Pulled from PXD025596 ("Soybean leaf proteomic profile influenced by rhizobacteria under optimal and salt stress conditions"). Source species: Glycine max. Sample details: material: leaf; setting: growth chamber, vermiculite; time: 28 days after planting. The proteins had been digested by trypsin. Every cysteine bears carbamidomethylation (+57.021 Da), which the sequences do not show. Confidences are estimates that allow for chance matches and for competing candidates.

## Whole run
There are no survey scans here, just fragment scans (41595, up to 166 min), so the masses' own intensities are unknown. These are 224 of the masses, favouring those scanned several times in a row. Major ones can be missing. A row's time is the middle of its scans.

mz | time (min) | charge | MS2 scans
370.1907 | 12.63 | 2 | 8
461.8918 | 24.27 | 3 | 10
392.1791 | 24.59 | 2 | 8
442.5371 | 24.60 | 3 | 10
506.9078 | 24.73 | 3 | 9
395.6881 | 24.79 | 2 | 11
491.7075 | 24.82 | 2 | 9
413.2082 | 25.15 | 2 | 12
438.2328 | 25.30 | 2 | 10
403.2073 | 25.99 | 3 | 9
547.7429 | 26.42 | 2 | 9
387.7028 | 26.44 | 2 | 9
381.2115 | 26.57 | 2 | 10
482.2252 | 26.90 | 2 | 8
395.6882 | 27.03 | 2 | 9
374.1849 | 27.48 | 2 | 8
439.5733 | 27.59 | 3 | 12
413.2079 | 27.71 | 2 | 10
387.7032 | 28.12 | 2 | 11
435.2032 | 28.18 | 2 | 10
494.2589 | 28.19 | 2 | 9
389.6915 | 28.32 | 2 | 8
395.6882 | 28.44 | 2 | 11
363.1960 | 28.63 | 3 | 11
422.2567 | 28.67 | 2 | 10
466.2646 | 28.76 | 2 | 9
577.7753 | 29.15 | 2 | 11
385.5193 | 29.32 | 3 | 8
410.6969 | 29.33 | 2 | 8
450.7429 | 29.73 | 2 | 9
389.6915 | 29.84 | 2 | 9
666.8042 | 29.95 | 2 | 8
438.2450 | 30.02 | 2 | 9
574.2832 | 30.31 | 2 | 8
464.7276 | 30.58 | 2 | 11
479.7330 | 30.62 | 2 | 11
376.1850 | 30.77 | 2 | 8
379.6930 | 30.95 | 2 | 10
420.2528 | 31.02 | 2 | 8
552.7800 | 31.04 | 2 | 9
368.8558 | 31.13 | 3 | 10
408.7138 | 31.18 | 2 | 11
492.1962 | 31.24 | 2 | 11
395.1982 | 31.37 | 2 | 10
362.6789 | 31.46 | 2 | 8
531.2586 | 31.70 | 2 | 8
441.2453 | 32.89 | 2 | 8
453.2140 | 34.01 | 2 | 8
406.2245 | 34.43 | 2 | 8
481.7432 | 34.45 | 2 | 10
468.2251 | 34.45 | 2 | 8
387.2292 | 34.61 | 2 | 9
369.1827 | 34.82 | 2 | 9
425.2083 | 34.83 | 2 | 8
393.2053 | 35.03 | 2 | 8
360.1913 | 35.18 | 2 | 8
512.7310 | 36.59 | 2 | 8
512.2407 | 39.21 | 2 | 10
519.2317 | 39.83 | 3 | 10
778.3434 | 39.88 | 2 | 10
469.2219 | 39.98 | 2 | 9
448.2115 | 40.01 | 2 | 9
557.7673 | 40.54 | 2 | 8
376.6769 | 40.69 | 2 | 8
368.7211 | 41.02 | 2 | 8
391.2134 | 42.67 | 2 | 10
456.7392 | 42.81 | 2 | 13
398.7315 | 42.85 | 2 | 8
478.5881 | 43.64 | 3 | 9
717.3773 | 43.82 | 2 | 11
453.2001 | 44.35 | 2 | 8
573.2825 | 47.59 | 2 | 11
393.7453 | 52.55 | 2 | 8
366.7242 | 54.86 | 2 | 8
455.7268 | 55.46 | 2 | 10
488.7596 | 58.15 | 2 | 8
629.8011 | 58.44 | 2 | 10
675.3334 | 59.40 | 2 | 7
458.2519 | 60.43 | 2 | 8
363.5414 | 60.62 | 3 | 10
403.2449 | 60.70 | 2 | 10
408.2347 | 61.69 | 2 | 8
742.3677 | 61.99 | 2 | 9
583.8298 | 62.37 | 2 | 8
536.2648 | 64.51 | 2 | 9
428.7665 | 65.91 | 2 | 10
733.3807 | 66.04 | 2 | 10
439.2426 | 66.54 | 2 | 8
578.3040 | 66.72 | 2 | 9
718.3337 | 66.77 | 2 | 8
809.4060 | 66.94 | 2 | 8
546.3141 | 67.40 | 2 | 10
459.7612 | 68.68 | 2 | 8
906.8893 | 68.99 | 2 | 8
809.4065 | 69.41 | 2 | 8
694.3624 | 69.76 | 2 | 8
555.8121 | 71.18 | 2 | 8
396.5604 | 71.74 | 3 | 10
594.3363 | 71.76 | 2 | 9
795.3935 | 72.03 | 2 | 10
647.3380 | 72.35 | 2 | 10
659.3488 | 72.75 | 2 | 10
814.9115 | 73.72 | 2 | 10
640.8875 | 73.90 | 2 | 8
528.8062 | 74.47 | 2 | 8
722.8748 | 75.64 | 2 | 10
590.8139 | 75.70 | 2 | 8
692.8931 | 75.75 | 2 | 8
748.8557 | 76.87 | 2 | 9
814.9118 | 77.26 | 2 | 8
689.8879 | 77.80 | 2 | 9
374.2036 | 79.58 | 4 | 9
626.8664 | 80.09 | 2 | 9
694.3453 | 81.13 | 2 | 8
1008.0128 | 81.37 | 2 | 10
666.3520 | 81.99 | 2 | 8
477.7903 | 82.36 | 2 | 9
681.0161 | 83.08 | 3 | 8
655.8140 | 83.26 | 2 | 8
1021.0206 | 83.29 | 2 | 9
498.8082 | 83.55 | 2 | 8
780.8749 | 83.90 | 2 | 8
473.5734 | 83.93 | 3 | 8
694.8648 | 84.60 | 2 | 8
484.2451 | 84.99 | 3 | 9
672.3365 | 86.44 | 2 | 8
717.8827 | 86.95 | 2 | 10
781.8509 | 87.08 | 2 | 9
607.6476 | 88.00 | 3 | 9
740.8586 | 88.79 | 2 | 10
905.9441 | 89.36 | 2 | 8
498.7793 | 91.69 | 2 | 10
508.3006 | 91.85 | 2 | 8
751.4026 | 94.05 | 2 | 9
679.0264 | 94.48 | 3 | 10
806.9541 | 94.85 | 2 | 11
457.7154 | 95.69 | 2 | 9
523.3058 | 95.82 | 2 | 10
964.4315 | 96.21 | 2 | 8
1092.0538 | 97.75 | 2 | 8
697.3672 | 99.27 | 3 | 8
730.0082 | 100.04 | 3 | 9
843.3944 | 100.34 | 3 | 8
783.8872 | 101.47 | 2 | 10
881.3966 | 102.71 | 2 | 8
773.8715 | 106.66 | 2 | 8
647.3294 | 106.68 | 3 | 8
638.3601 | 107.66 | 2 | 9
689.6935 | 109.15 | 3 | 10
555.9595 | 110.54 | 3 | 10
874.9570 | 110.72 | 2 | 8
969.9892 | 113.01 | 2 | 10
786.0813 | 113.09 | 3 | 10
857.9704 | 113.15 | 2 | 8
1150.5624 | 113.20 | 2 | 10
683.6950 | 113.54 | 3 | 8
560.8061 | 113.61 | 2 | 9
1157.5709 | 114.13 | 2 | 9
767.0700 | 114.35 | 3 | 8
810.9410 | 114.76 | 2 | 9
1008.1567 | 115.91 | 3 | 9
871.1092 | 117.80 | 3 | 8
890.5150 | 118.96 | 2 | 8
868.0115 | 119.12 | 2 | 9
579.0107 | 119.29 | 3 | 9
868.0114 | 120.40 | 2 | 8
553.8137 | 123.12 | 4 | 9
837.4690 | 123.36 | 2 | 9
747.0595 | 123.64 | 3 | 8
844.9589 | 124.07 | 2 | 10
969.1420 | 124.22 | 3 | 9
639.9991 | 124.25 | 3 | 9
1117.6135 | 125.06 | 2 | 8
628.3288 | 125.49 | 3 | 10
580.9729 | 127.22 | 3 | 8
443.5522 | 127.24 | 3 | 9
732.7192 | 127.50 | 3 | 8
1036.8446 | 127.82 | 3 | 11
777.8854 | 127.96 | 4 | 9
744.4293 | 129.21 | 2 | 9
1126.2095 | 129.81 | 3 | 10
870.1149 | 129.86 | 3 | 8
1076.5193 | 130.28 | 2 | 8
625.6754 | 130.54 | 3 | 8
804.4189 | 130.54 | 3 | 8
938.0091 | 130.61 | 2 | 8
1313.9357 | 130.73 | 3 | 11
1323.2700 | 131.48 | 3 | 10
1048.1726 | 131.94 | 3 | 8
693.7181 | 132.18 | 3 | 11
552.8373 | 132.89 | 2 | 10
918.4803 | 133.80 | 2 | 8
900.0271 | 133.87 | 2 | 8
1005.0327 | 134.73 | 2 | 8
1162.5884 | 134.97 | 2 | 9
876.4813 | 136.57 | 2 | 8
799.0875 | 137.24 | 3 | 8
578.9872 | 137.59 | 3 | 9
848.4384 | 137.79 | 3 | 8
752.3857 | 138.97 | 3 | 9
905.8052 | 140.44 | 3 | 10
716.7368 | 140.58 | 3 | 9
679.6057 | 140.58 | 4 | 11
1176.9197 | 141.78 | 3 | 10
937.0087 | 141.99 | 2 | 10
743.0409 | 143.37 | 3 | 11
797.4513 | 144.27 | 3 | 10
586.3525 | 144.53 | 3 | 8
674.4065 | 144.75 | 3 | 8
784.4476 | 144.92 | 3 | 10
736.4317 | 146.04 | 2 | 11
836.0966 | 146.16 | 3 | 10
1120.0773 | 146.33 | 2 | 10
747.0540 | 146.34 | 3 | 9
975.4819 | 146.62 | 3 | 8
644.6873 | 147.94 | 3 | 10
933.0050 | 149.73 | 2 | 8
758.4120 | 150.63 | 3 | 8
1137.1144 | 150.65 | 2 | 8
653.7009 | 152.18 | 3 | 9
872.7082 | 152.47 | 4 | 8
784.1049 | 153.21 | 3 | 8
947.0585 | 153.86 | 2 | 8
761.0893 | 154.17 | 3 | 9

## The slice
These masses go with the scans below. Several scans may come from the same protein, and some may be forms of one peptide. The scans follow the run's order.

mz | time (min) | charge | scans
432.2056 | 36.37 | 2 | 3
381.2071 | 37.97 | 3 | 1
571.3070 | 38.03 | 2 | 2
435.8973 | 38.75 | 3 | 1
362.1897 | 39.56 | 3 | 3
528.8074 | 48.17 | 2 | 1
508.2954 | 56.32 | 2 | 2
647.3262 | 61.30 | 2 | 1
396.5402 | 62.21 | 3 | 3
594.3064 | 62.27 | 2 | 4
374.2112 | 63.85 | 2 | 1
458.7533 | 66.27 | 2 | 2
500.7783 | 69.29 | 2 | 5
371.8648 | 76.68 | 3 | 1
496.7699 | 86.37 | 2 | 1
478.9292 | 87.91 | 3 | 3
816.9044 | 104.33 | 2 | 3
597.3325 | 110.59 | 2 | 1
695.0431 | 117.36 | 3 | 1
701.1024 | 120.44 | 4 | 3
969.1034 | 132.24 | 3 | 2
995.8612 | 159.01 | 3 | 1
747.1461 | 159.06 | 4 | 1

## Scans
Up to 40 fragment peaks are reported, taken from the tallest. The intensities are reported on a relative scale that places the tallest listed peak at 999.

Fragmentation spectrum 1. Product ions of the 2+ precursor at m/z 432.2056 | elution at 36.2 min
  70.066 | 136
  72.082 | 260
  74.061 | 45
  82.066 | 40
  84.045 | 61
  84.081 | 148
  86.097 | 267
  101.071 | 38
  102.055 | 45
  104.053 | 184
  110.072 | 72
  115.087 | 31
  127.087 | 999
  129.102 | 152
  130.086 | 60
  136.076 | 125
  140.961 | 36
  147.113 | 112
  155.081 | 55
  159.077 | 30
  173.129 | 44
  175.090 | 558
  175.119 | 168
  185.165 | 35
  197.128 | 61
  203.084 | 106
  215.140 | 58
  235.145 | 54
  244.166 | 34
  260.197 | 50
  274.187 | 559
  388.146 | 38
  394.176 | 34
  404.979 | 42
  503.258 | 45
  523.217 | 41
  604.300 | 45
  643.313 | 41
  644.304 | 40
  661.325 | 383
Best hit: AMGTNDVR (confidence 99%)
Protein: 60S ribosomal protein L31 (LOC100499742, C6SW35)
Fragment matches:
- y1, 175.119
- y2, 274.187
- y4, 503.258
- y5, 604.300
- y6, 661.325
- b2, 203.084
- y6-H2O, 643.313
- y6-NH3, 644.304
- a2, 175.090
- int(GT), 159.077
- int(GTND), 388.146
- imm(V), 72.082
- imm(T), 74.061
- imm(M), 104.053

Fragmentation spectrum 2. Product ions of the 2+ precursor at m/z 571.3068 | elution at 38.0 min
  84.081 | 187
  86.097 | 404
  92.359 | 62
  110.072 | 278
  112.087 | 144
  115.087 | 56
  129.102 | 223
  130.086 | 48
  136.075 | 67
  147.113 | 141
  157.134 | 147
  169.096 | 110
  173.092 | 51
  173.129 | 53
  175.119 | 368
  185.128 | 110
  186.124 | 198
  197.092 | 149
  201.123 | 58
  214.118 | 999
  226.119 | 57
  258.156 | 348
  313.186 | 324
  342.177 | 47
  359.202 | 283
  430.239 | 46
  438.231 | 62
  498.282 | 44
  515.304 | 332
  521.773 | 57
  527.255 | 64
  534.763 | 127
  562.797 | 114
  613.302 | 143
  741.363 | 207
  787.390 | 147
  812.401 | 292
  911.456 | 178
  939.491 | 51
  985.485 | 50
Best hit: VNVAQDRPSR (confidence 99%)
Protein: RRM domain-containing protein (LOC100811487, A0A0R0JQU1)
Fragment matches:
- y1, 175.119
- y3, 359.202
- y4, 515.304
- y9++, 521.773
- b2, 214.118
- b3, 313.186
- y3-NH3, 342.177
- y4-NH3, 498.282
- y5-NH3, 613.302
- y6-NH3, 741.363
- y7-NH3, 812.401
- b2-NH3, 197.092
- a2, 186.124
- p-NH3++, 562.797
- imm(R-NH3), 112.087

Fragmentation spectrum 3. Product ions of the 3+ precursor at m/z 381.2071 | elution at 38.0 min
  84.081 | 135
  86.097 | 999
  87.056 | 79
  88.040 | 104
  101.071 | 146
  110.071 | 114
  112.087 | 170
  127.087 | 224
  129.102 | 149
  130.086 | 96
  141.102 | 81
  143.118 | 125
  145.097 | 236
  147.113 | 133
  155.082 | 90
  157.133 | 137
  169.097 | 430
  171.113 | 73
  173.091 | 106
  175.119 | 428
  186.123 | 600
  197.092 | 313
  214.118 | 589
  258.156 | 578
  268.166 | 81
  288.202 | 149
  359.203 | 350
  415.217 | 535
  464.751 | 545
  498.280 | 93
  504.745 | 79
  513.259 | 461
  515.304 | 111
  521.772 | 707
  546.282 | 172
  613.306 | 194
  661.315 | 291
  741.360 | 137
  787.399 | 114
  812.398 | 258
Same neutral mass as scan 2, in a different charge state and at about the same time. The peaks in common include that scan's b2, y1, y3, y4 and y9++.
Best hit: VNVAQDRPSR (confidence 99%)
Protein: RRM domain-containing protein (LOC100811487, A0A0R0JQU1)
Fragment matches:
- y1, 175.119
- y3, 359.203
- y4, 515.304
- y4++, 258.156
- y7++, 415.217
- y8++, 464.751
- y9++, 521.772
- b2, 214.118
- y4-NH3, 498.280
- y5-NH3, 613.306
- y6-NH3, 741.360
- y7-NH3, 812.398
- y9-NH3++, 513.259
- b2-NH3, 197.092
- a2, 186.123
- int(VA-CO), 143.118
- int(VA), 171.113
- imm(N), 87.056
- imm(D), 88.040
- imm(Q), 101.071
- imm(R-NH3), 112.087

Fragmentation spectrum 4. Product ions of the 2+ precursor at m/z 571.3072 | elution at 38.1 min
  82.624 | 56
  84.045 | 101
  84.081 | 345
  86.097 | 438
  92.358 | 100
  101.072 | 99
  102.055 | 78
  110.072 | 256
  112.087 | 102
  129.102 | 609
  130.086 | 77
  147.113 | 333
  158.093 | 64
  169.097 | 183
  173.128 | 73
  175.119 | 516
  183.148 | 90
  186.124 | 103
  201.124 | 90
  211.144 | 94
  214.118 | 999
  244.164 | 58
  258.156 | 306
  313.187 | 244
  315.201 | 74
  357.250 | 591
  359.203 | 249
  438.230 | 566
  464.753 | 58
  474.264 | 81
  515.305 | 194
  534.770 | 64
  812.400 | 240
The same neutral mass as scan 3, at another charge and at about the same time. Recurring here: that scan's b2, y1, y3, y4 and y8++.
Best hit: VNVAQDRPSR (confidence 99%)
Protein: RRM domain-containing protein (LOC100811487, A0A0R0JQU1)
Fragment matches:
- y1, 175.119
- y3, 359.203
- y4, 515.305
- y8++, 464.753
- b2, 214.118
- b3, 313.187
- y1-NH3, 158.093
- y7-NH3, 812.400
- a2, 186.124
- imm(Q-NH3), 84.045
- imm(Q), 101.072
- imm(R-NH3), 112.087

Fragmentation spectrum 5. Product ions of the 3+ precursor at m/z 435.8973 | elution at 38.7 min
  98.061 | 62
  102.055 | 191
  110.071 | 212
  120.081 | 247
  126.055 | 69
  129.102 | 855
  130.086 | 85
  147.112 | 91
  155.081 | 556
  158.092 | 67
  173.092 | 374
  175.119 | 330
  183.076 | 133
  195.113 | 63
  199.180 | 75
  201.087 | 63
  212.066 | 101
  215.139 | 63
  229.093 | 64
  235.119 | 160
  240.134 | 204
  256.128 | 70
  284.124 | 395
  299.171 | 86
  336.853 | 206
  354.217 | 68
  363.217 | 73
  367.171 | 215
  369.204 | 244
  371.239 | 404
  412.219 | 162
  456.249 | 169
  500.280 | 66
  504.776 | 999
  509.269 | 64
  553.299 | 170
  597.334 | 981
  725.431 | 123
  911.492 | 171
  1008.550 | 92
Best hit: EAPPGEKPEPVR (confidence 99%)
Protein: 40S ribosomal protein S15 (LOC100499657, I1KQ68)
Fragment matches:
- y1, 175.119
- y3, 371.239
- y4, 500.280
- y5, 597.334
- y5++, 299.171
- y6, 725.431
- y6++, 363.217
- y8, 911.492
- y8++, 456.249
- y9, 1008.550
- y9++, 504.776
- y9+++, 336.853
- y10++, 553.299
- y10+++, 369.204
- b2, 201.087
- y1-NH3, 158.092
- y3-NH3, 354.217
- b2-H2O, 183.076
- a1, 102.055
- a2, 173.092
- int(PG), 155.081
- int(PP), 195.113
- int(PGE), 284.124
- int(PGEK), 412.219
- int(PPGEK), 509.269

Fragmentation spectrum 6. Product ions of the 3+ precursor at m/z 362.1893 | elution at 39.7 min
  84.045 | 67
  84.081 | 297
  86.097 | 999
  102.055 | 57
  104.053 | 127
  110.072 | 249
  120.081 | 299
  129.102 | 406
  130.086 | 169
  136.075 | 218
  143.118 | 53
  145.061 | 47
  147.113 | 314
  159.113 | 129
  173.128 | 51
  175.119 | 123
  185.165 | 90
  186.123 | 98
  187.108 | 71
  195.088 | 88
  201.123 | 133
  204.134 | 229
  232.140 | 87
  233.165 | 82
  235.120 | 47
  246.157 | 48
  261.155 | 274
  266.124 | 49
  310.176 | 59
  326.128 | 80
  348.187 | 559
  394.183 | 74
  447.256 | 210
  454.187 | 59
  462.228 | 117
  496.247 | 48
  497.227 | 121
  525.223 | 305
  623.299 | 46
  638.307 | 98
Best hit: MGHAGAIVSGGK (confidence 99%)
Protein: Succinate--CoA ligase [ADP-forming] subunit alpha, mitochondrial (LOC100782001, C6TNV4)
Fragment matches:
- y1, 147.113
- y2, 204.134
- y3, 261.155
- y4, 348.187
- y5, 447.256
- b3, 326.128
- b5, 454.187
- b6, 525.223
- b7, 638.307
- y1-H2O, 129.102
- y1-NH3, 130.086
- y2-H2O, 186.123
- y2-NH3, 187.108
- a6, 497.227
- int(SG), 145.061
- int(GH), 195.088
- int(GHA), 266.124
- imm(K-NH3), 84.081
- imm(L/I), 86.097
- imm(M), 104.053
- imm(H), 110.072

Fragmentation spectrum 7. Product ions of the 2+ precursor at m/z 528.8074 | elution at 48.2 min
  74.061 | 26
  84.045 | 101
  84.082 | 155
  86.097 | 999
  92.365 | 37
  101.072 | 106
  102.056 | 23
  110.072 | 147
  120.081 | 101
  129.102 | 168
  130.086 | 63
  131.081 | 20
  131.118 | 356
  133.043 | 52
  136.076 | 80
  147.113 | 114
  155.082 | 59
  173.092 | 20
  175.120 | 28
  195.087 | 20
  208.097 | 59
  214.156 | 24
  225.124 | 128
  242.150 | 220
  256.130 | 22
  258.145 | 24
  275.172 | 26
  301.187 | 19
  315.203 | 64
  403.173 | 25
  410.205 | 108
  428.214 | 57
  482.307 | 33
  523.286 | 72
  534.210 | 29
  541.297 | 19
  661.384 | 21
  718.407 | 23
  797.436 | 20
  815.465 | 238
Best hit: LQPGTATIQK (confidence 99%)
Protein: Uncharacterized protein (LOC100809841, I1JXX1)
Fragment matches:
- y1, 147.113
- y2, 275.172
- y6, 661.384
- y7, 718.407
- y8, 815.465
- b2, 242.150
- y1-H2O, 129.102
- y1-NH3, 130.086
- y2-NH3, 258.145
- b2-NH3, 225.124
- a2, 214.156
- int(PG), 155.082
- int(TA), 173.092
- int(PGT), 256.130
- int(PGTAT), 428.214
- int(PGTATI), 541.297
- imm(T), 74.061
- imm(Q-NH3), 84.045
- imm(K-NH3), 84.082
- imm(L/I), 86.097
- imm(Q), 101.072

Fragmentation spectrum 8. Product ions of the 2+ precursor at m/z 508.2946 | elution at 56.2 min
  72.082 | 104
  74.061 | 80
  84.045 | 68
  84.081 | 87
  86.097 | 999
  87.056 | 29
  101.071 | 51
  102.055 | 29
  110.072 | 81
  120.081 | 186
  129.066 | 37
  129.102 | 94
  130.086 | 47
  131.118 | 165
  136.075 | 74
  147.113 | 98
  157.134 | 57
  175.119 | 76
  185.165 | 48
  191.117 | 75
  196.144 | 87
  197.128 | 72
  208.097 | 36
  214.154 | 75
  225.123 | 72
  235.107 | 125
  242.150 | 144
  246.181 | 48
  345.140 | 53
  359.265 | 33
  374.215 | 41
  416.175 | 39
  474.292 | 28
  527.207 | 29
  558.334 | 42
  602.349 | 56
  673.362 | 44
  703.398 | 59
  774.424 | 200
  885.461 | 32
Best hit: IQATGADIVK (confidence 99%)
Protein: Uncharacterized protein (LOC100811217, A0A0R0LCZ4)
Fragment matches:
- y1, 147.113
- y2, 246.181
- y3, 359.265
- y4, 474.292
- y6, 602.349
- y7, 703.398
- b2, 242.150
- y1-H2O, 129.102
- y1-NH3, 130.086
- y9-NH3, 885.461
- b2-NH3, 225.123
- a2, 214.154
- int(GA), 129.066
- int(TGAD), 345.140
- imm(V), 72.082
- imm(T), 74.061
- imm(Q-NH3), 84.045
- imm(K-NH3), 84.081
- imm(L/I), 86.097
- imm(Q), 101.071

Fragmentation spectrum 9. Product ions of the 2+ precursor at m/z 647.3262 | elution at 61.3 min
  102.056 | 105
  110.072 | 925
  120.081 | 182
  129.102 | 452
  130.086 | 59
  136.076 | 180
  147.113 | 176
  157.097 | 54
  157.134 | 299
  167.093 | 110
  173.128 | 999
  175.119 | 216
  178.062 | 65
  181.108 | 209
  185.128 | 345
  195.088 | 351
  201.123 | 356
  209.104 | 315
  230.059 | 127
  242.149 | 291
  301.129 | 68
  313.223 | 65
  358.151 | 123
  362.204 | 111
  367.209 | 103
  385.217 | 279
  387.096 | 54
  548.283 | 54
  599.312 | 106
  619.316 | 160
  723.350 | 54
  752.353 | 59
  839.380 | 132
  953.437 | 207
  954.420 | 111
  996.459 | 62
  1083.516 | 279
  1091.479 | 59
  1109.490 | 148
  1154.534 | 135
Best hit: IAGVNSFQDTNK (confidence 99%)
Protein: Acyl-CoA oxidase (LOC100125585, A0A0R0KF64)
Fragment matches:
- y1, 147.113
- y3, 362.204
- y6, 752.353
- y7, 839.380
- y8, 953.437
- b2, 185.128
- b3, 242.149
- y1-H2O, 129.102
- y1-NH3, 130.086
- a2, 157.134
- imm(F), 120.081

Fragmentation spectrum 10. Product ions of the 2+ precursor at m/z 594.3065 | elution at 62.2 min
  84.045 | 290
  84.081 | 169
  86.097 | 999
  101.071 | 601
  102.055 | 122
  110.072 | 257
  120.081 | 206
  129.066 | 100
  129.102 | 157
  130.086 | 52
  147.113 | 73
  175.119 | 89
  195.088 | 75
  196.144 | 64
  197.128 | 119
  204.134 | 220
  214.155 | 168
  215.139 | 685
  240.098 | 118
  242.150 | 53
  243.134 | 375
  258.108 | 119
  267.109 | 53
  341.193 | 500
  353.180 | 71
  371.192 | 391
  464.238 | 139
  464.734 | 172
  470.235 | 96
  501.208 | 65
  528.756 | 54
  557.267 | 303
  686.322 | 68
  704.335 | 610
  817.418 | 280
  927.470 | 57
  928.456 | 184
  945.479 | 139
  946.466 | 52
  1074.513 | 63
Best hit: LEQIFSEHGK (confidence 99%)
Protein: RRM domain-containing protein (LOC100811487, A0A0R0JQU1)
Fragment matches:
- y1, 147.113
- y2, 204.134
- y3, 341.193
- y4, 470.235
- y5, 557.267
- y6, 704.335
- y7, 817.418
- y8, 945.479
- y9, 1074.513
- b2, 243.134
- b3, 371.192
- y1-H2O, 129.102
- y1-NH3, 130.086
- y6-H2O, 686.322
- y8-H2O, 927.470
- y8-NH3, 928.456
- y8-H2O++, 464.238
- y8-NH3++, 464.734
- y9-H2O++, 528.756
- b3-H2O, 353.180
- a2, 215.139
- int(HG), 195.088
- int(QI-CO), 214.155
- int(EQ-H2O), 240.098
- int(QI), 242.150
- int(EQ), 258.108
- int(EH), 267.109
- int(FSEH), 501.208
- imm(E-H2O), 84.045
- imm(K-NH3), 84.081
- imm(L/I), 86.097
- imm(Q), 101.071
- imm(E), 102.055
- imm(H), 110.072
- imm(F), 120.081

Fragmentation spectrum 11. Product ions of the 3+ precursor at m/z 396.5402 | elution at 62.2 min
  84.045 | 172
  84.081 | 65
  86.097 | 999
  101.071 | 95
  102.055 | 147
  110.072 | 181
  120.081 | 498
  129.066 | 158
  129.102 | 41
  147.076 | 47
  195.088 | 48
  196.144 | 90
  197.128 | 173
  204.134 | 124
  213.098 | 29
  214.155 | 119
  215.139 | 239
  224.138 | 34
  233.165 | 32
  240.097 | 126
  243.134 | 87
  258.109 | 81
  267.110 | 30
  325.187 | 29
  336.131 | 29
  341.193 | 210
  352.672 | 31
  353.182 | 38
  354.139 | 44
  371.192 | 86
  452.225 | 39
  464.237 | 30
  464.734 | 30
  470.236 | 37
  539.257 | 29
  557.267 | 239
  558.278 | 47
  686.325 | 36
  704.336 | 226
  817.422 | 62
The same neutral mass as scan 10, at another charge and at about the same time. Recurring here: that scan's b2, b3, y2, y3, y4, y5, y6 and y7.
Best hit: LEQIFSEHGK (confidence 99%)
Protein: RRM domain-containing protein (LOC100811487, A0A0R0JQU1)
Fragment matches:
- y2, 204.134
- y3, 341.193
- y4, 470.236
- y5, 557.267
- y6, 704.336
- y6++, 352.672
- y7, 817.422
- b2, 243.134
- b3, 371.192
- y1-H2O, 129.102
- y4-H2O, 452.225
- y5-H2O, 539.257
- y6-H2O, 686.325
- y8-H2O++, 464.237
- y8-NH3++, 464.734
- b3-H2O, 353.182
- a2, 215.139
- int(HG), 195.088
- int(EQ-H2O), 240.097
- int(EQ), 258.109
- int(EH), 267.110
- int(SEH-H2O), 336.131
- int(SEH), 354.139
- imm(E-H2O), 84.045
- imm(K-NH3), 84.081
- imm(L/I), 86.097
- imm(Q), 101.071
- imm(E), 102.055
- imm(H), 110.072
- imm(F), 120.081

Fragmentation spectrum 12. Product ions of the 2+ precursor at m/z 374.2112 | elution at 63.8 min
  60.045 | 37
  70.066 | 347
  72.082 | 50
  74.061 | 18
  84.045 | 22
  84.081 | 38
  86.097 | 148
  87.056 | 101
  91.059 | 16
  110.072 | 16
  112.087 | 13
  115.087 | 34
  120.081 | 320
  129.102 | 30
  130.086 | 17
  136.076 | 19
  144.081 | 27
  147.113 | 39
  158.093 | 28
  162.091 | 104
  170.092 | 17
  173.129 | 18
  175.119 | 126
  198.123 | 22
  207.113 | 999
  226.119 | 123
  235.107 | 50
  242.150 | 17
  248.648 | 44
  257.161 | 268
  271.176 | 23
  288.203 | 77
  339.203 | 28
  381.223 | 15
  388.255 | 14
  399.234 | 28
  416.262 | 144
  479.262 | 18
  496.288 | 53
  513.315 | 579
Best hit: SFPGLAR (confidence 70%); alternatively SFPGALR (confidence 5%); alternatively something unlisted (confidence 25%)
The peaks leave doubt about the order of one residue pair.
Protein: Aluminum-activated malate transporter (LOC100796724, I1NF40), if the peptide is right
Fragment matches, assuming the first:
- y1, 175.119
- y4, 416.262
- y5, 513.315
- y5++, 257.161
- b2, 235.107
- y1-NH3, 158.093
- y4-NH3, 399.234
- y5-NH3, 496.288
- y5-NH3++, 248.648
- a1, 60.045
- a2, 207.113
- int(GLA), 242.150
- int(PGLA), 339.203
- imm(P), 70.066
- imm(L/I), 86.097
- imm(R-NH3), 112.087
- imm(F), 120.081

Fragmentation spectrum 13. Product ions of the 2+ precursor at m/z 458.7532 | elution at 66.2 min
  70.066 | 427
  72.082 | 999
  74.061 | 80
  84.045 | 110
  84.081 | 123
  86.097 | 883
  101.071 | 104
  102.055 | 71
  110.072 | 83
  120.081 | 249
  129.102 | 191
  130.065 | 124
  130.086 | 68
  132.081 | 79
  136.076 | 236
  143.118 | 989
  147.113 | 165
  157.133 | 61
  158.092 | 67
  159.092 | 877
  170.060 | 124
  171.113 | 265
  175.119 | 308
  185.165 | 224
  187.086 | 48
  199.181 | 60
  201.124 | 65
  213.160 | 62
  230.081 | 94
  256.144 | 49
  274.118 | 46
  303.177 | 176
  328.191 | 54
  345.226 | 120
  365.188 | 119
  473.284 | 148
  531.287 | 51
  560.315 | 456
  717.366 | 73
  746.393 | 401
Best hit: AVWSQGIR (confidence 99%)
Protein: 60S ribosomal protein L31 (LOC100499742, C6SW35)
Fragment matches:
- y1, 175.119
- y3, 345.226
- y4, 473.284
- y5, 560.315
- y6, 746.393
- b2, 171.113
- y1-NH3, 158.092
- y6-NH3++, 365.188
- a2, 143.118
- int(WS), 274.118
- imm(V), 72.082
- imm(Q-NH3), 84.045
- imm(L/I), 86.097
- imm(Q), 101.071
- imm(W), 159.092

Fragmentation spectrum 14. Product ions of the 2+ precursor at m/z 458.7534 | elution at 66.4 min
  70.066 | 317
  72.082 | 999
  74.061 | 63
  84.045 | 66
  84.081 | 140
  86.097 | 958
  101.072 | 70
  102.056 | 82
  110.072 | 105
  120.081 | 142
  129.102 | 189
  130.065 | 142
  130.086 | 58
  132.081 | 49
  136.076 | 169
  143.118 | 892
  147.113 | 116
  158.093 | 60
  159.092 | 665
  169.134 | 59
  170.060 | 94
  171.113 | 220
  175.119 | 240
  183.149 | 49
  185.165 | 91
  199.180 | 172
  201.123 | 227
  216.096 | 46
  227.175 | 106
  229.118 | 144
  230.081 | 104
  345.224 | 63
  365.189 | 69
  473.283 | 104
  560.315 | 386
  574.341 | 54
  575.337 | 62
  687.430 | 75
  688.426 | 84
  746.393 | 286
Same precursor as scan 13 and at about the same time. The peaks in common include that scan's b2, y1, y3, y4, y5 and y6.
Best hit: AVWSQGIR (confidence 99%)
Protein: 60S ribosomal protein L31 (LOC100499742, C6SW35)
Fragment matches:
- y1, 175.119
- y3, 345.224
- y4, 473.283
- y5, 560.315
- y6, 746.393
- b2, 171.113
- y1-NH3, 158.093
- y6-NH3++, 365.189
- a2, 143.118
- int(SQ), 216.096
- imm(V), 72.082
- imm(Q-NH3), 84.045
- imm(L/I), 86.097
- imm(Q), 101.072
- imm(W), 159.092

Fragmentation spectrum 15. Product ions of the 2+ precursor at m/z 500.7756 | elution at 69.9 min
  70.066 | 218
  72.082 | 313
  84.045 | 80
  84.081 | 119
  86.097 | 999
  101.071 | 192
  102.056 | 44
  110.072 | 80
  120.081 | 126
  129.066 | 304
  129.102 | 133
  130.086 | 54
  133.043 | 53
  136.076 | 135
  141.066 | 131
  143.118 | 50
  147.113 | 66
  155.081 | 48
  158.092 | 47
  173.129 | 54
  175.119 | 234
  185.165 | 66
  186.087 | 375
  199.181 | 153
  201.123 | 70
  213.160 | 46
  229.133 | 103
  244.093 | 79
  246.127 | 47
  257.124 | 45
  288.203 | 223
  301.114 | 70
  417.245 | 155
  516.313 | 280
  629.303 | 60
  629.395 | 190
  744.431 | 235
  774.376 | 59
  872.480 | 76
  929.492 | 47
Best hit: AGGADLVEIR (confidence 99%)
Protein: Uncharacterized protein (LOC100811217, A0A0R0LCZ4)
Fragment matches:
- y1, 175.119
- y2, 288.203
- y3, 417.245
- y4, 516.313
- y5, 629.395
- y6, 744.431
- y8, 872.480
- b2, 129.066
- b3, 186.087
- b4, 257.124
- a2, 101.071
- a3, 158.092
- int(LV-CO), 185.165
- int(LV), 213.160
- int(GAD), 244.093
- int(GGAD), 301.114
- imm(V), 72.082
- imm(E-H2O), 84.045
- imm(L/I), 86.097
- imm(E), 102.056

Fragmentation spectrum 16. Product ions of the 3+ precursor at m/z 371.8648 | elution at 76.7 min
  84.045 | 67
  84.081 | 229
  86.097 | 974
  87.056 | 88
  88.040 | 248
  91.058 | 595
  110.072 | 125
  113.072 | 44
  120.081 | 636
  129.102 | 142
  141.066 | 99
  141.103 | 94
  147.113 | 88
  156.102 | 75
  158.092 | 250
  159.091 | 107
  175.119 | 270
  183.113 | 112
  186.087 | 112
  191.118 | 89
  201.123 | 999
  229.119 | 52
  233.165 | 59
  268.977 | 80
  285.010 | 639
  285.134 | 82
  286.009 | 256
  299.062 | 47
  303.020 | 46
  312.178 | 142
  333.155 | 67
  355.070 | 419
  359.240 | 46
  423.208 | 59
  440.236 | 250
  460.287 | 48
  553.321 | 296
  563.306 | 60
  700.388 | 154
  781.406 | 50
Best hit: DLNAFIQHR (confidence 99%)
Protein: Uncharacterized protein (LOC100811217, A0A0R0LCZ4)
Fragment matches:
- y1, 175.119
- y2, 312.178
- y3, 440.236
- y4, 553.321
- y5, 700.388
- b2, 229.119
- y1-NH3, 158.092
- y3-NH3, 423.208
- a1, 88.040
- a2, 201.123
- int(NA), 186.087
- int(NAF), 333.155
- imm(Q-NH3), 84.045
- imm(L/I), 86.097
- imm(N), 87.056
- imm(H), 110.072
- imm(F), 120.081

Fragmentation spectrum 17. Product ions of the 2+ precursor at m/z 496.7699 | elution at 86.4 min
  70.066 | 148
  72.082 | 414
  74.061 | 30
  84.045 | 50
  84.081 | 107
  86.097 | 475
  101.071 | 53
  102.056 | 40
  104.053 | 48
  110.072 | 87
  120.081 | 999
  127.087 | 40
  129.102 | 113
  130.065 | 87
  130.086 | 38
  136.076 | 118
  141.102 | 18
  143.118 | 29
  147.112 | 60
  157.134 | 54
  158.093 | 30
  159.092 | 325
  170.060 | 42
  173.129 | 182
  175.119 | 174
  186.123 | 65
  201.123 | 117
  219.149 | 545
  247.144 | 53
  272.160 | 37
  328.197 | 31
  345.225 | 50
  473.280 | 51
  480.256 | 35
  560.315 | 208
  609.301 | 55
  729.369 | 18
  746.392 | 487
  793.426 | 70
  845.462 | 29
Best hit: FVWSQGIR (confidence 99%)
Protein: a variant or close relative of 60S ribosomal protein L31 (LOC100499742, C6SW35)
Fragment matches:
- y1, 175.119
- y3, 345.225
- y4, 473.280
- y5, 560.315
- y6, 746.392
- y7, 845.462
- b2, 247.144
- y1-NH3, 158.093
- y3-NH3, 328.197
- y6-NH3, 729.369
- a2, 219.149
- imm(V), 72.082
- imm(Q-NH3), 84.045
- imm(L/I), 86.097
- imm(Q), 101.071
- imm(F), 120.081
- imm(W), 159.092

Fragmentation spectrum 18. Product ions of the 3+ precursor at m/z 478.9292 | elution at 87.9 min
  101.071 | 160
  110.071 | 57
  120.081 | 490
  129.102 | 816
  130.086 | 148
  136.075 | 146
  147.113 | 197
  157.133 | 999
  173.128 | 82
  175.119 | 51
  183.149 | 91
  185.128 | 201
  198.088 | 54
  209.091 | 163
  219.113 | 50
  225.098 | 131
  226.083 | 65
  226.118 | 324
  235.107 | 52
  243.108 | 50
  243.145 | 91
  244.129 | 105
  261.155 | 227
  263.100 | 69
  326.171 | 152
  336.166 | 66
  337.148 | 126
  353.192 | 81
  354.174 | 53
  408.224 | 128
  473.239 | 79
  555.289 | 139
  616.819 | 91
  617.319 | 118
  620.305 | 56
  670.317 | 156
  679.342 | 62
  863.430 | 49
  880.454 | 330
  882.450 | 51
Best hit: ALQNKPIDFFNK (confidence 99%)
Protein: PIFI-like Ig-like domain-containing protein (LOC100790141, C6TDB8)
Fragment matches:
- y1, 147.113
- y2, 261.155
- y3, 408.224
- y4, 555.289
- y5, 670.317
- y7, 880.454
- b2, 185.128
- y1-H2O, 129.102
- y1-NH3, 130.086
- y2-H2O, 243.145
- y2-NH3, 244.129
- y7-NH3, 863.430
- y10-H2O++, 616.819
- y10-NH3++, 617.319
- a2, 157.133
- int(DF-CO), 235.107
- int(QN), 243.108
- int(DF), 263.100
- int(PID), 326.171
- int(PIDF), 473.239
- int(PIDFF), 620.305
- imm(Q), 101.071
- imm(F), 120.081

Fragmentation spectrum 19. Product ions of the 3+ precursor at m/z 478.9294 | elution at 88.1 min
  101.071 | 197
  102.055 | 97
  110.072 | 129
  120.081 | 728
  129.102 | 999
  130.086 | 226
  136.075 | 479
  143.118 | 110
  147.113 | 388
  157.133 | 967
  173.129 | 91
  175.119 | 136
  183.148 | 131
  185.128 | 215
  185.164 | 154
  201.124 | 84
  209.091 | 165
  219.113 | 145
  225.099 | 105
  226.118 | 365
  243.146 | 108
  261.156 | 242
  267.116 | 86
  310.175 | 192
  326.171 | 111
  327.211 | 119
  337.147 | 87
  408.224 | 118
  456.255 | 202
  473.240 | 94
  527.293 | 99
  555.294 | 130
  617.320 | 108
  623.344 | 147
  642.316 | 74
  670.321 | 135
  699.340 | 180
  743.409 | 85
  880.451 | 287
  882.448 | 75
The same precursor as scan 18 and at about the same time. The peaks in common include scan 18's b2, y1, y2, y3, y4, y5 and y7.
Best hit: ALQNKPIDFFNK (confidence 99%)
Protein: PIFI-like Ig-like domain-containing protein (LOC100790141, C6TDB8)
Fragment matches:
- y1, 147.113
- y2, 261.156
- y3, 408.224
- y4, 555.294
- y5, 670.321
- y7, 880.451
- b2, 185.128
- y1-H2O, 129.102
- y1-NH3, 130.086
- y2-H2O, 243.146
- y10-NH3++, 617.320
- a2, 157.133
- int(PID), 326.171
- int(PIDF), 473.240
- imm(Q), 101.071
- imm(F), 120.081

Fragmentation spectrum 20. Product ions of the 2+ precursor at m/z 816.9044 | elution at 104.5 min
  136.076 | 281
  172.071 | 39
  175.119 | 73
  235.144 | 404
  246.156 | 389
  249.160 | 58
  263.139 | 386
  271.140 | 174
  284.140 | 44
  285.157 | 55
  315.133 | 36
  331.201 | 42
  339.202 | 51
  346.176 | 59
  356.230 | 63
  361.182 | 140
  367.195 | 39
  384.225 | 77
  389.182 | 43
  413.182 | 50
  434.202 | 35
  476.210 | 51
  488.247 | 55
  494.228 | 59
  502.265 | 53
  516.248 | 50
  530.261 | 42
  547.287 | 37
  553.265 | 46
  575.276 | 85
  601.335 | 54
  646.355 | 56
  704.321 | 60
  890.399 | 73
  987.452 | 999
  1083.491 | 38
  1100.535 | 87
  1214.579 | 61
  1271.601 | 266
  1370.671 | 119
Best hit: VYVGNLPWEVDDAR (confidence 99%)
Protein: RRM domain-containing protein (LOC100811487, A0A0R0JQU1)
Fragment matches:
- y1, 175.119
- y2, 246.156
- y3, 361.182
- y4, 476.210
- y5, 575.276
- y6, 704.321
- y7, 890.399
- y8, 987.452
- y8++, 494.228
- y9, 1100.535
- y10, 1214.579
- y11, 1271.601
- y12, 1370.671
- b2, 263.139
- b6, 646.355
- b5-NH3, 516.248
- a2, 235.144
- int(GN), 172.071
- int(VGN), 271.140
- int(PW), 284.140
- int(GNL), 285.157
- int(VGNL), 384.225
- int(PWE), 413.182
- int(YVGN), 434.202
- imm(Y), 136.076

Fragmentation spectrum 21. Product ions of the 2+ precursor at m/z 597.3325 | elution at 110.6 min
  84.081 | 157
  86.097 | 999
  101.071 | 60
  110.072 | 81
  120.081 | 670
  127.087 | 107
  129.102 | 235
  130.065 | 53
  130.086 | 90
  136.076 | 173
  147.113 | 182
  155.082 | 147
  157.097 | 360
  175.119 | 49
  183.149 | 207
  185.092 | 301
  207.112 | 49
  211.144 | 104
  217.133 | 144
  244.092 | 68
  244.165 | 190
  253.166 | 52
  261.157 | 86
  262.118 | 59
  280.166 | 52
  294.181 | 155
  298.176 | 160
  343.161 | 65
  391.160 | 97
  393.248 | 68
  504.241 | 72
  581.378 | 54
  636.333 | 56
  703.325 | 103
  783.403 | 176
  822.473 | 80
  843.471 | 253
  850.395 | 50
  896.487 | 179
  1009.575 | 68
Best hit: SPILFNEVFK (confidence 99%)
Protein: Uncharacterized protein (LOC100811217, A0A0R0LCZ4)
Fragment matches:
- y1, 147.113
- y2, 294.181
- y3, 393.248
- y5, 636.333
- y6, 783.403
- y7, 896.487
- y8, 1009.575
- b2, 185.092
- b3, 298.176
- y1-H2O, 129.102
- y1-NH3, 130.086
- b3-H2O, 280.166
- a2, 157.097
- int(PI-CO), 183.149
- int(PI), 211.144
- int(NE), 244.092
- int(FN), 262.118
- int(NEV), 343.161
- int(FNE), 391.160
- imm(K-NH3), 84.081
- imm(L/I), 86.097
- imm(F), 120.081
Likely interfering peptide: LRPTLFDVFGEDASPK [z=3] - y2 244.165, b5 581.378, y7 703.325, b7 843.471, y8 850.395

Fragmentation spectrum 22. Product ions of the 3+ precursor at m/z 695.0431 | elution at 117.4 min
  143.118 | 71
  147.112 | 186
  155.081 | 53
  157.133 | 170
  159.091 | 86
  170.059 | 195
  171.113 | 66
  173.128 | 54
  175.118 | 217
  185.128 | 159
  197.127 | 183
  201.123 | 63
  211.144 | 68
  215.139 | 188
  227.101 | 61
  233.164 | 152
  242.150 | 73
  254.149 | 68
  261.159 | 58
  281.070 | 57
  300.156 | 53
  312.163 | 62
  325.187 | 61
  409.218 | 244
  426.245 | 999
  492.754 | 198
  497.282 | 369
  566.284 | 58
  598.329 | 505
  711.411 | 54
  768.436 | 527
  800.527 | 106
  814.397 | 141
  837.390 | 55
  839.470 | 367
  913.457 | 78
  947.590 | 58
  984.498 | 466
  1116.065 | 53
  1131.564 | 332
Best hit: DSGTEKPVVAFIAGLTAPPGR (confidence 99%)
Protein: Succinate--CoA ligase [ADP-forming] subunit alpha, mitochondrial (LOC100782001, C6TNV4)
Fragment matches:
- y1, 175.118
- y4, 426.245
- y5, 497.282
- y6, 598.329
- y7, 711.411
- y8, 768.436
- y9, 839.470
- b8, 814.397
- b9, 913.457
- b10, 984.498
- b10++, 492.754
- b11, 1131.564
- b11++, 566.284
- y3-NH3, 312.163
- y4-NH3, 409.218
- int(VA-CO), 143.118
- int(PG), 155.081
- int(IA-CO), 157.133
- int(VA), 171.113
- int(IA), 185.128
- int(PV), 197.127
- int(LT), 215.139
- int(FI-CO), 233.164
- int(IAG), 242.150
- int(FI), 261.159

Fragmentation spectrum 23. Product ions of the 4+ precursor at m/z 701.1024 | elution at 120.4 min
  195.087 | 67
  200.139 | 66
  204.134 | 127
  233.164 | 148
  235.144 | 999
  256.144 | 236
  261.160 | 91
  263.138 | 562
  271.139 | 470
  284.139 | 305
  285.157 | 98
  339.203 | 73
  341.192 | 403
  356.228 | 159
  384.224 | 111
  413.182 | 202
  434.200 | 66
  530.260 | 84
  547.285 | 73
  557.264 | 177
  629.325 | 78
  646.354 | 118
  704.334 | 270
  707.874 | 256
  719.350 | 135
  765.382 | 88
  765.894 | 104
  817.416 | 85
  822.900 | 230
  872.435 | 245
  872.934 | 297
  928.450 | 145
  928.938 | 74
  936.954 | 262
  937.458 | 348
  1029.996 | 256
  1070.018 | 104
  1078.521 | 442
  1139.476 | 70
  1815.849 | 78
Against scan 20, this peptide measures about 1168.59 Da heavier. Recurring here: scan 20's b2 and b6. Shifted by that mass, divided by the ion's charge: that scan's y8++ to 1078.521 (y18++ here).
Best hit: VYVGNLPWEVDDARLEQIFSEHGK (confidence 99%)
Protein: RRM domain-containing protein (LOC100811487, A0A0R0JQU1)
Fragment matches:
- y2, 204.134
- y3, 341.192
- y5, 557.264
- y6, 704.334
- y7, 817.416
- y12++, 707.874
- y13++, 765.382
- y14++, 822.900
- y15++, 872.435
- y16++, 936.954
- y17++, 1029.996
- y18++, 1078.521
- y18+++, 719.350
- b2, 263.138
- b6, 646.354
- y8-NH3, 928.450
- b6-NH3, 629.325
- a2, 235.144
- int(HG), 195.087
- int(IF-CO), 233.164
- int(PW-CO), 256.144
- int(IF), 261.160
- int(VGN), 271.139
- int(PW), 284.139
- int(GNL), 285.157
- int(VGNL), 384.224
- int(PWE), 413.182
- int(YVGN), 434.200
- y15++ isotope, 872.934
- y16++ isotope, 937.458

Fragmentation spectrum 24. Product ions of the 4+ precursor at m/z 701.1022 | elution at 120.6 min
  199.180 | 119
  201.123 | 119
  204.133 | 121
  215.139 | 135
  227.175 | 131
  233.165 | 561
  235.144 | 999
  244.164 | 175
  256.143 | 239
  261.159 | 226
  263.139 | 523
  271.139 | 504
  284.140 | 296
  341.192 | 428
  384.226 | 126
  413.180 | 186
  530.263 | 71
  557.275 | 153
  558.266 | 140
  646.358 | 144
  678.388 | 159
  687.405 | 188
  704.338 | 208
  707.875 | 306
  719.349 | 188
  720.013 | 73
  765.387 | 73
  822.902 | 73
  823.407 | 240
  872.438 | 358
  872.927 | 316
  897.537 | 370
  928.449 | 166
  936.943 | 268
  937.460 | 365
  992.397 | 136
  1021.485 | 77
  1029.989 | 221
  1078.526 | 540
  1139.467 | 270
The same precursor as scan 23 and at about the same time. Recurring here: scan 23's y12++, y13++, y14++, y15++, y16++, y17++, y18++ and y18+++.
Best hit: VYVGNLPWEVDDARLEQIFSEHGK (confidence 99%)
Protein: RRM domain-containing protein (LOC100811487, A0A0R0JQU1)
Fragment matches:
- y2, 204.133
- y3, 341.192
- y5, 557.275
- y6, 704.338
- y12++, 707.875
- y13++, 765.387
- y14++, 822.902
- y15++, 872.438
- y16++, 936.943
- y17++, 1029.989
- y18++, 1078.526
- y18+++, 719.349
- b2, 263.139
- b6, 646.358
- y8-NH3, 928.449
- y17-NH3++, 1021.485
- a2, 235.144
- int(IF-CO), 233.165
- int(PW-CO), 256.143
- int(IF), 261.159
- int(VGN), 271.139
- int(PW), 284.140
- int(VGNL), 384.226
- int(PWE), 413.180

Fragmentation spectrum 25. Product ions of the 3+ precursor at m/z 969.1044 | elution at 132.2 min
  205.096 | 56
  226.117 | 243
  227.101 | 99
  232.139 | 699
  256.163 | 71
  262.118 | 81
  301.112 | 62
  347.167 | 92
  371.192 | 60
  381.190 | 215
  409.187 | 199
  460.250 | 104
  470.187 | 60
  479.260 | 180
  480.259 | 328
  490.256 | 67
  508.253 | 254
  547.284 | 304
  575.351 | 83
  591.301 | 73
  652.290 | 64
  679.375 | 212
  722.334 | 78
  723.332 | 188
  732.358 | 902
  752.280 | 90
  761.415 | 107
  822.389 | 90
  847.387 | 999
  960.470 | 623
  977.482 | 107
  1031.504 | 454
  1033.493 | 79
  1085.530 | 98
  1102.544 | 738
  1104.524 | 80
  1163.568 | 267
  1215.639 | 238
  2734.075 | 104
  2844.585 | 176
Best hit: GFGFVTMSSETDMNDAIAALDGQSLDGR (confidence 99%)
Protein: RRM domain-containing protein (LOC100811487, A0A0R0JQU1)
Fragment matches:
- y2, 232.139
- y3, 347.167
- y4, 460.250
- y5, 547.284
- y7, 732.358
- y8, 847.387
- y9, 960.470
- y10, 1031.504
- y11, 1102.544
- b2, 205.096
- b3, 262.118
- b4, 409.187
- b5, 508.253
- b7-H2O, 722.334
- a4, 381.190
- a5, 480.259
- int(AIA), 256.163
- int(NDA), 301.112
- int(DAIA), 371.192

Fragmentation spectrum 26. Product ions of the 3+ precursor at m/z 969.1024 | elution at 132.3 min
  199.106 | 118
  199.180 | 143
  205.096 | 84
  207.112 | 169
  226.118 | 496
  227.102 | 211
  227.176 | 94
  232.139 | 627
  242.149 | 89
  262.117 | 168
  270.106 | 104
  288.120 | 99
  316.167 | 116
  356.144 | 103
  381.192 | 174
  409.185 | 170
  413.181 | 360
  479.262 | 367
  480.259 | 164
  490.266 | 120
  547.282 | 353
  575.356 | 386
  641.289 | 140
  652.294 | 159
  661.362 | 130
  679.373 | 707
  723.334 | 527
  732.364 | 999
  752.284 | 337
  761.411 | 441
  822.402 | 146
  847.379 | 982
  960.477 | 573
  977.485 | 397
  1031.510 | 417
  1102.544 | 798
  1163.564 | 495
Same precursor as scan 25 and at about the same time. Shared peaks include that scan's b4, y2, y5, y7, y8, y9, y10 and y11.
Best hit: GFGFVTMSSETDMNDAIAALDGQSLDGR (confidence 90%)
Protein: RRM domain-containing protein (LOC100811487, A0A0R0JQU1)
Fragment matches:
- y2, 232.139
- y5, 547.282
- y7, 732.364
- y8, 847.379
- y9, 960.477
- y10, 1031.510
- y11, 1102.544
- b2, 205.096
- b3, 262.117
- b4, 409.185
- a4, 381.192

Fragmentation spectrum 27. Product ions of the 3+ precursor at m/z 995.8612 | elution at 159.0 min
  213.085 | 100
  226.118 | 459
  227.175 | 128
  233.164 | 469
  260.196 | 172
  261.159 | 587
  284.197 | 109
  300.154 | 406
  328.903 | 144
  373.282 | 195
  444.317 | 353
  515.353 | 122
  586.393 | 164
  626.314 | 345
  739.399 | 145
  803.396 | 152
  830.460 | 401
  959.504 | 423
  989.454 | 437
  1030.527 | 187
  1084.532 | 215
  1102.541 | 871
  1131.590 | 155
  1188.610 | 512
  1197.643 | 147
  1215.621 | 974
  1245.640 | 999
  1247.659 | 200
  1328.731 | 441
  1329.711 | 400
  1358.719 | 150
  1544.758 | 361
Best hit: FLTDPQTEGIILIGEIGGTAEEDAAALIK (confidence 99%)
Protein: Succinate--CoA ligase [ADP-forming] subunit alpha, mitochondrial (LOC100782001, C6TNV4)
Fragment matches:
- y2, 260.196
- y3, 373.282
- y4, 444.317
- y5, 515.353
- y6, 586.393
- y8, 830.460
- y9, 959.504
- y10, 1030.527
- y11, 1131.590
- y12, 1188.610
- y13, 1245.640
- y14, 1358.719
- y16, 1544.758
- b2, 261.159
- b7, 803.396
- b9, 989.454
- b10, 1102.541
- b11, 1215.621
- b12, 1328.731
- y24-H2O++, 1197.643
- b10-H2O, 1084.532
- a2, 233.164
- int(DP), 213.085
- int(PQ), 226.118
- int(II), 227.175
- int(GII), 284.197
- int(EGI), 300.154
- int(PQTEGI), 626.314

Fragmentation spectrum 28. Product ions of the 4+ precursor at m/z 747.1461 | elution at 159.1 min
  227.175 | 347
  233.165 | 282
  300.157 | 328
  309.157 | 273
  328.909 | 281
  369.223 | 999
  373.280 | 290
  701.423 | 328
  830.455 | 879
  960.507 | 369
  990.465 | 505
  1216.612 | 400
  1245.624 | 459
Same neutral mass as scan 27, in a different charge state and at about the same time. The peaks in common include scan 27's y3, y8 and y13.
Best hit: FLTDPQTEGIILIGEIGGTAEEDAAALIK (confidence 60%); alternatively something unlisted (confidence 40%)
Protein: Succinate--CoA ligase [ADP-forming] subunit alpha, mitochondrial (LOC100782001, C6TNV4), if the peptide is right
Fragment matches:
- y3, 373.280
- y7, 701.423
- y8, 830.455
- y13, 1245.624
- a2, 233.165
- int(EGI), 300.157

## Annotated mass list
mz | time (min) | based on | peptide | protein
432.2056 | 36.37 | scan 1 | AMGTNDVR | 60S ribosomal protein L31 (C6SW35)
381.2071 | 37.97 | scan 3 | VNVAQDRPSR | RRM domain-containing protein (A0A0R0JQU1)
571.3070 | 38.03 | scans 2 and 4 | VNVAQDRPSR | RRM domain-containing protein (A0A0R0JQU1)
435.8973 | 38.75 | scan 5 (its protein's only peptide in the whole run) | EAPPGEKPEPVR | 40S ribosomal protein S15 (I1KQ68) (rests on one peptide)
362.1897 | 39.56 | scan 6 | MGHAGAIVSGGK | Succinate--CoA ligase [ADP-forming] subunit alpha, mitochondrial (C6TNV4)
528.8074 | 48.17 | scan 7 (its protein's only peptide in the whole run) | LQPGTATIQK | Uncharacterized protein (I1JXX1) (rests on one peptide)
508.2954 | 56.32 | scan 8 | IQATGADIVK | Uncharacterized protein (A0A0R0LCZ4)
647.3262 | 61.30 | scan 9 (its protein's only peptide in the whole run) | IAGVNSFQDTNK | Acyl-CoA oxidase (A0A0R0KF64) (rests on one peptide)
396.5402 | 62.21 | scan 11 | LEQIFSEHGK | RRM domain-containing protein (A0A0R0JQU1)
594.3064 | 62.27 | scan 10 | LEQIFSEHGK | RRM domain-containing protein (A0A0R0JQU1)
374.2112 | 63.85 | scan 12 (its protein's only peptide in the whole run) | SFPGLAR (uncertain) | Aluminum-activated malate transporter (I1NF40), if the peptide is right (rests on one peptide)
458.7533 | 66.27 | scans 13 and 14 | AVWSQGIR | 60S ribosomal protein L31 (C6SW35)
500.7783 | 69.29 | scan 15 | AGGADLVEIR | Uncharacterized protein (A0A0R0LCZ4)
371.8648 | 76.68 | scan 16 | DLNAFIQHR | Uncharacterized protein (A0A0R0LCZ4)
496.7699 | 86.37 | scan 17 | FVWSQGIR | a variant or close relative of 60S ribosomal protein L31 (C6SW35)
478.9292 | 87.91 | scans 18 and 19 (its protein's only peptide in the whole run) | ALQNKPIDFFNK | PIFI-like Ig-like domain-containing protein (C6TDB8) (rests on one peptide)
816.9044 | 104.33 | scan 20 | VYVGNLPWEVDDAR | RRM domain-containing protein (A0A0R0JQU1)
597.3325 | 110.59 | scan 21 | SPILFNEVFK | Uncharacterized protein (A0A0R0LCZ4)
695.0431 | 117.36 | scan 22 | DSGTEKPVVAFIAGLTAPPGR | Succinate--CoA ligase [ADP-forming] subunit alpha, mitochondrial (C6TNV4)
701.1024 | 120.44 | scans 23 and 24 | VYVGNLPWEVDDARLEQIFSEHGK | RRM domain-containing protein (A0A0R0JQU1)
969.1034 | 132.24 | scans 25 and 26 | GFGFVTMSSETDMNDAIAALDGQSLDGR | RRM domain-containing protein (A0A0R0JQU1)
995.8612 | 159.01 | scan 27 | FLTDPQTEGIILIGEIGGTAEEDAAALIK | Succinate--CoA ligase [ADP-forming] subunit alpha, mitochondrial (C6TNV4)
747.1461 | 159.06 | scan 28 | FLTDPQTEGIILIGEIGGTAEEDAAALIK (uncertain) | Succinate--CoA ligase [ADP-forming] subunit alpha, mitochondrial (C6TNV4), if the peptide is right

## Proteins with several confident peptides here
- Scans 1, 13, 14 and 17: 3 peptides of 60S ribosomal protein L31 (LOC100499742, C6SW35) or of its close relatives.
- Scans 2, 3, 4, 10, 11, 20, 23, 24, 25 and 26: 5 peptides of RRM domain-containing protein (LOC100811487, A0A0R0JQU1). These scans cover residues 216-239, 256-283 and 287-296 of its 299 residues.
- Scans 6, 22 and 27: 3 peptides of Succinate--CoA ligase [ADP-forming] subunit alpha, mitochondrial (LOC100782001, C6TNV4). These scans cover residues 223-272 and 274-285 of its 324 residues. Scan 28 may belong here too.
- Scans 8, 15, 16 and 21: 4 peptides of Uncharacterized protein (LOC100811217, A0A0R0LCZ4). These scans cover residues 74-83, 95-103, 189-198 and 295-304 of its 558 residues.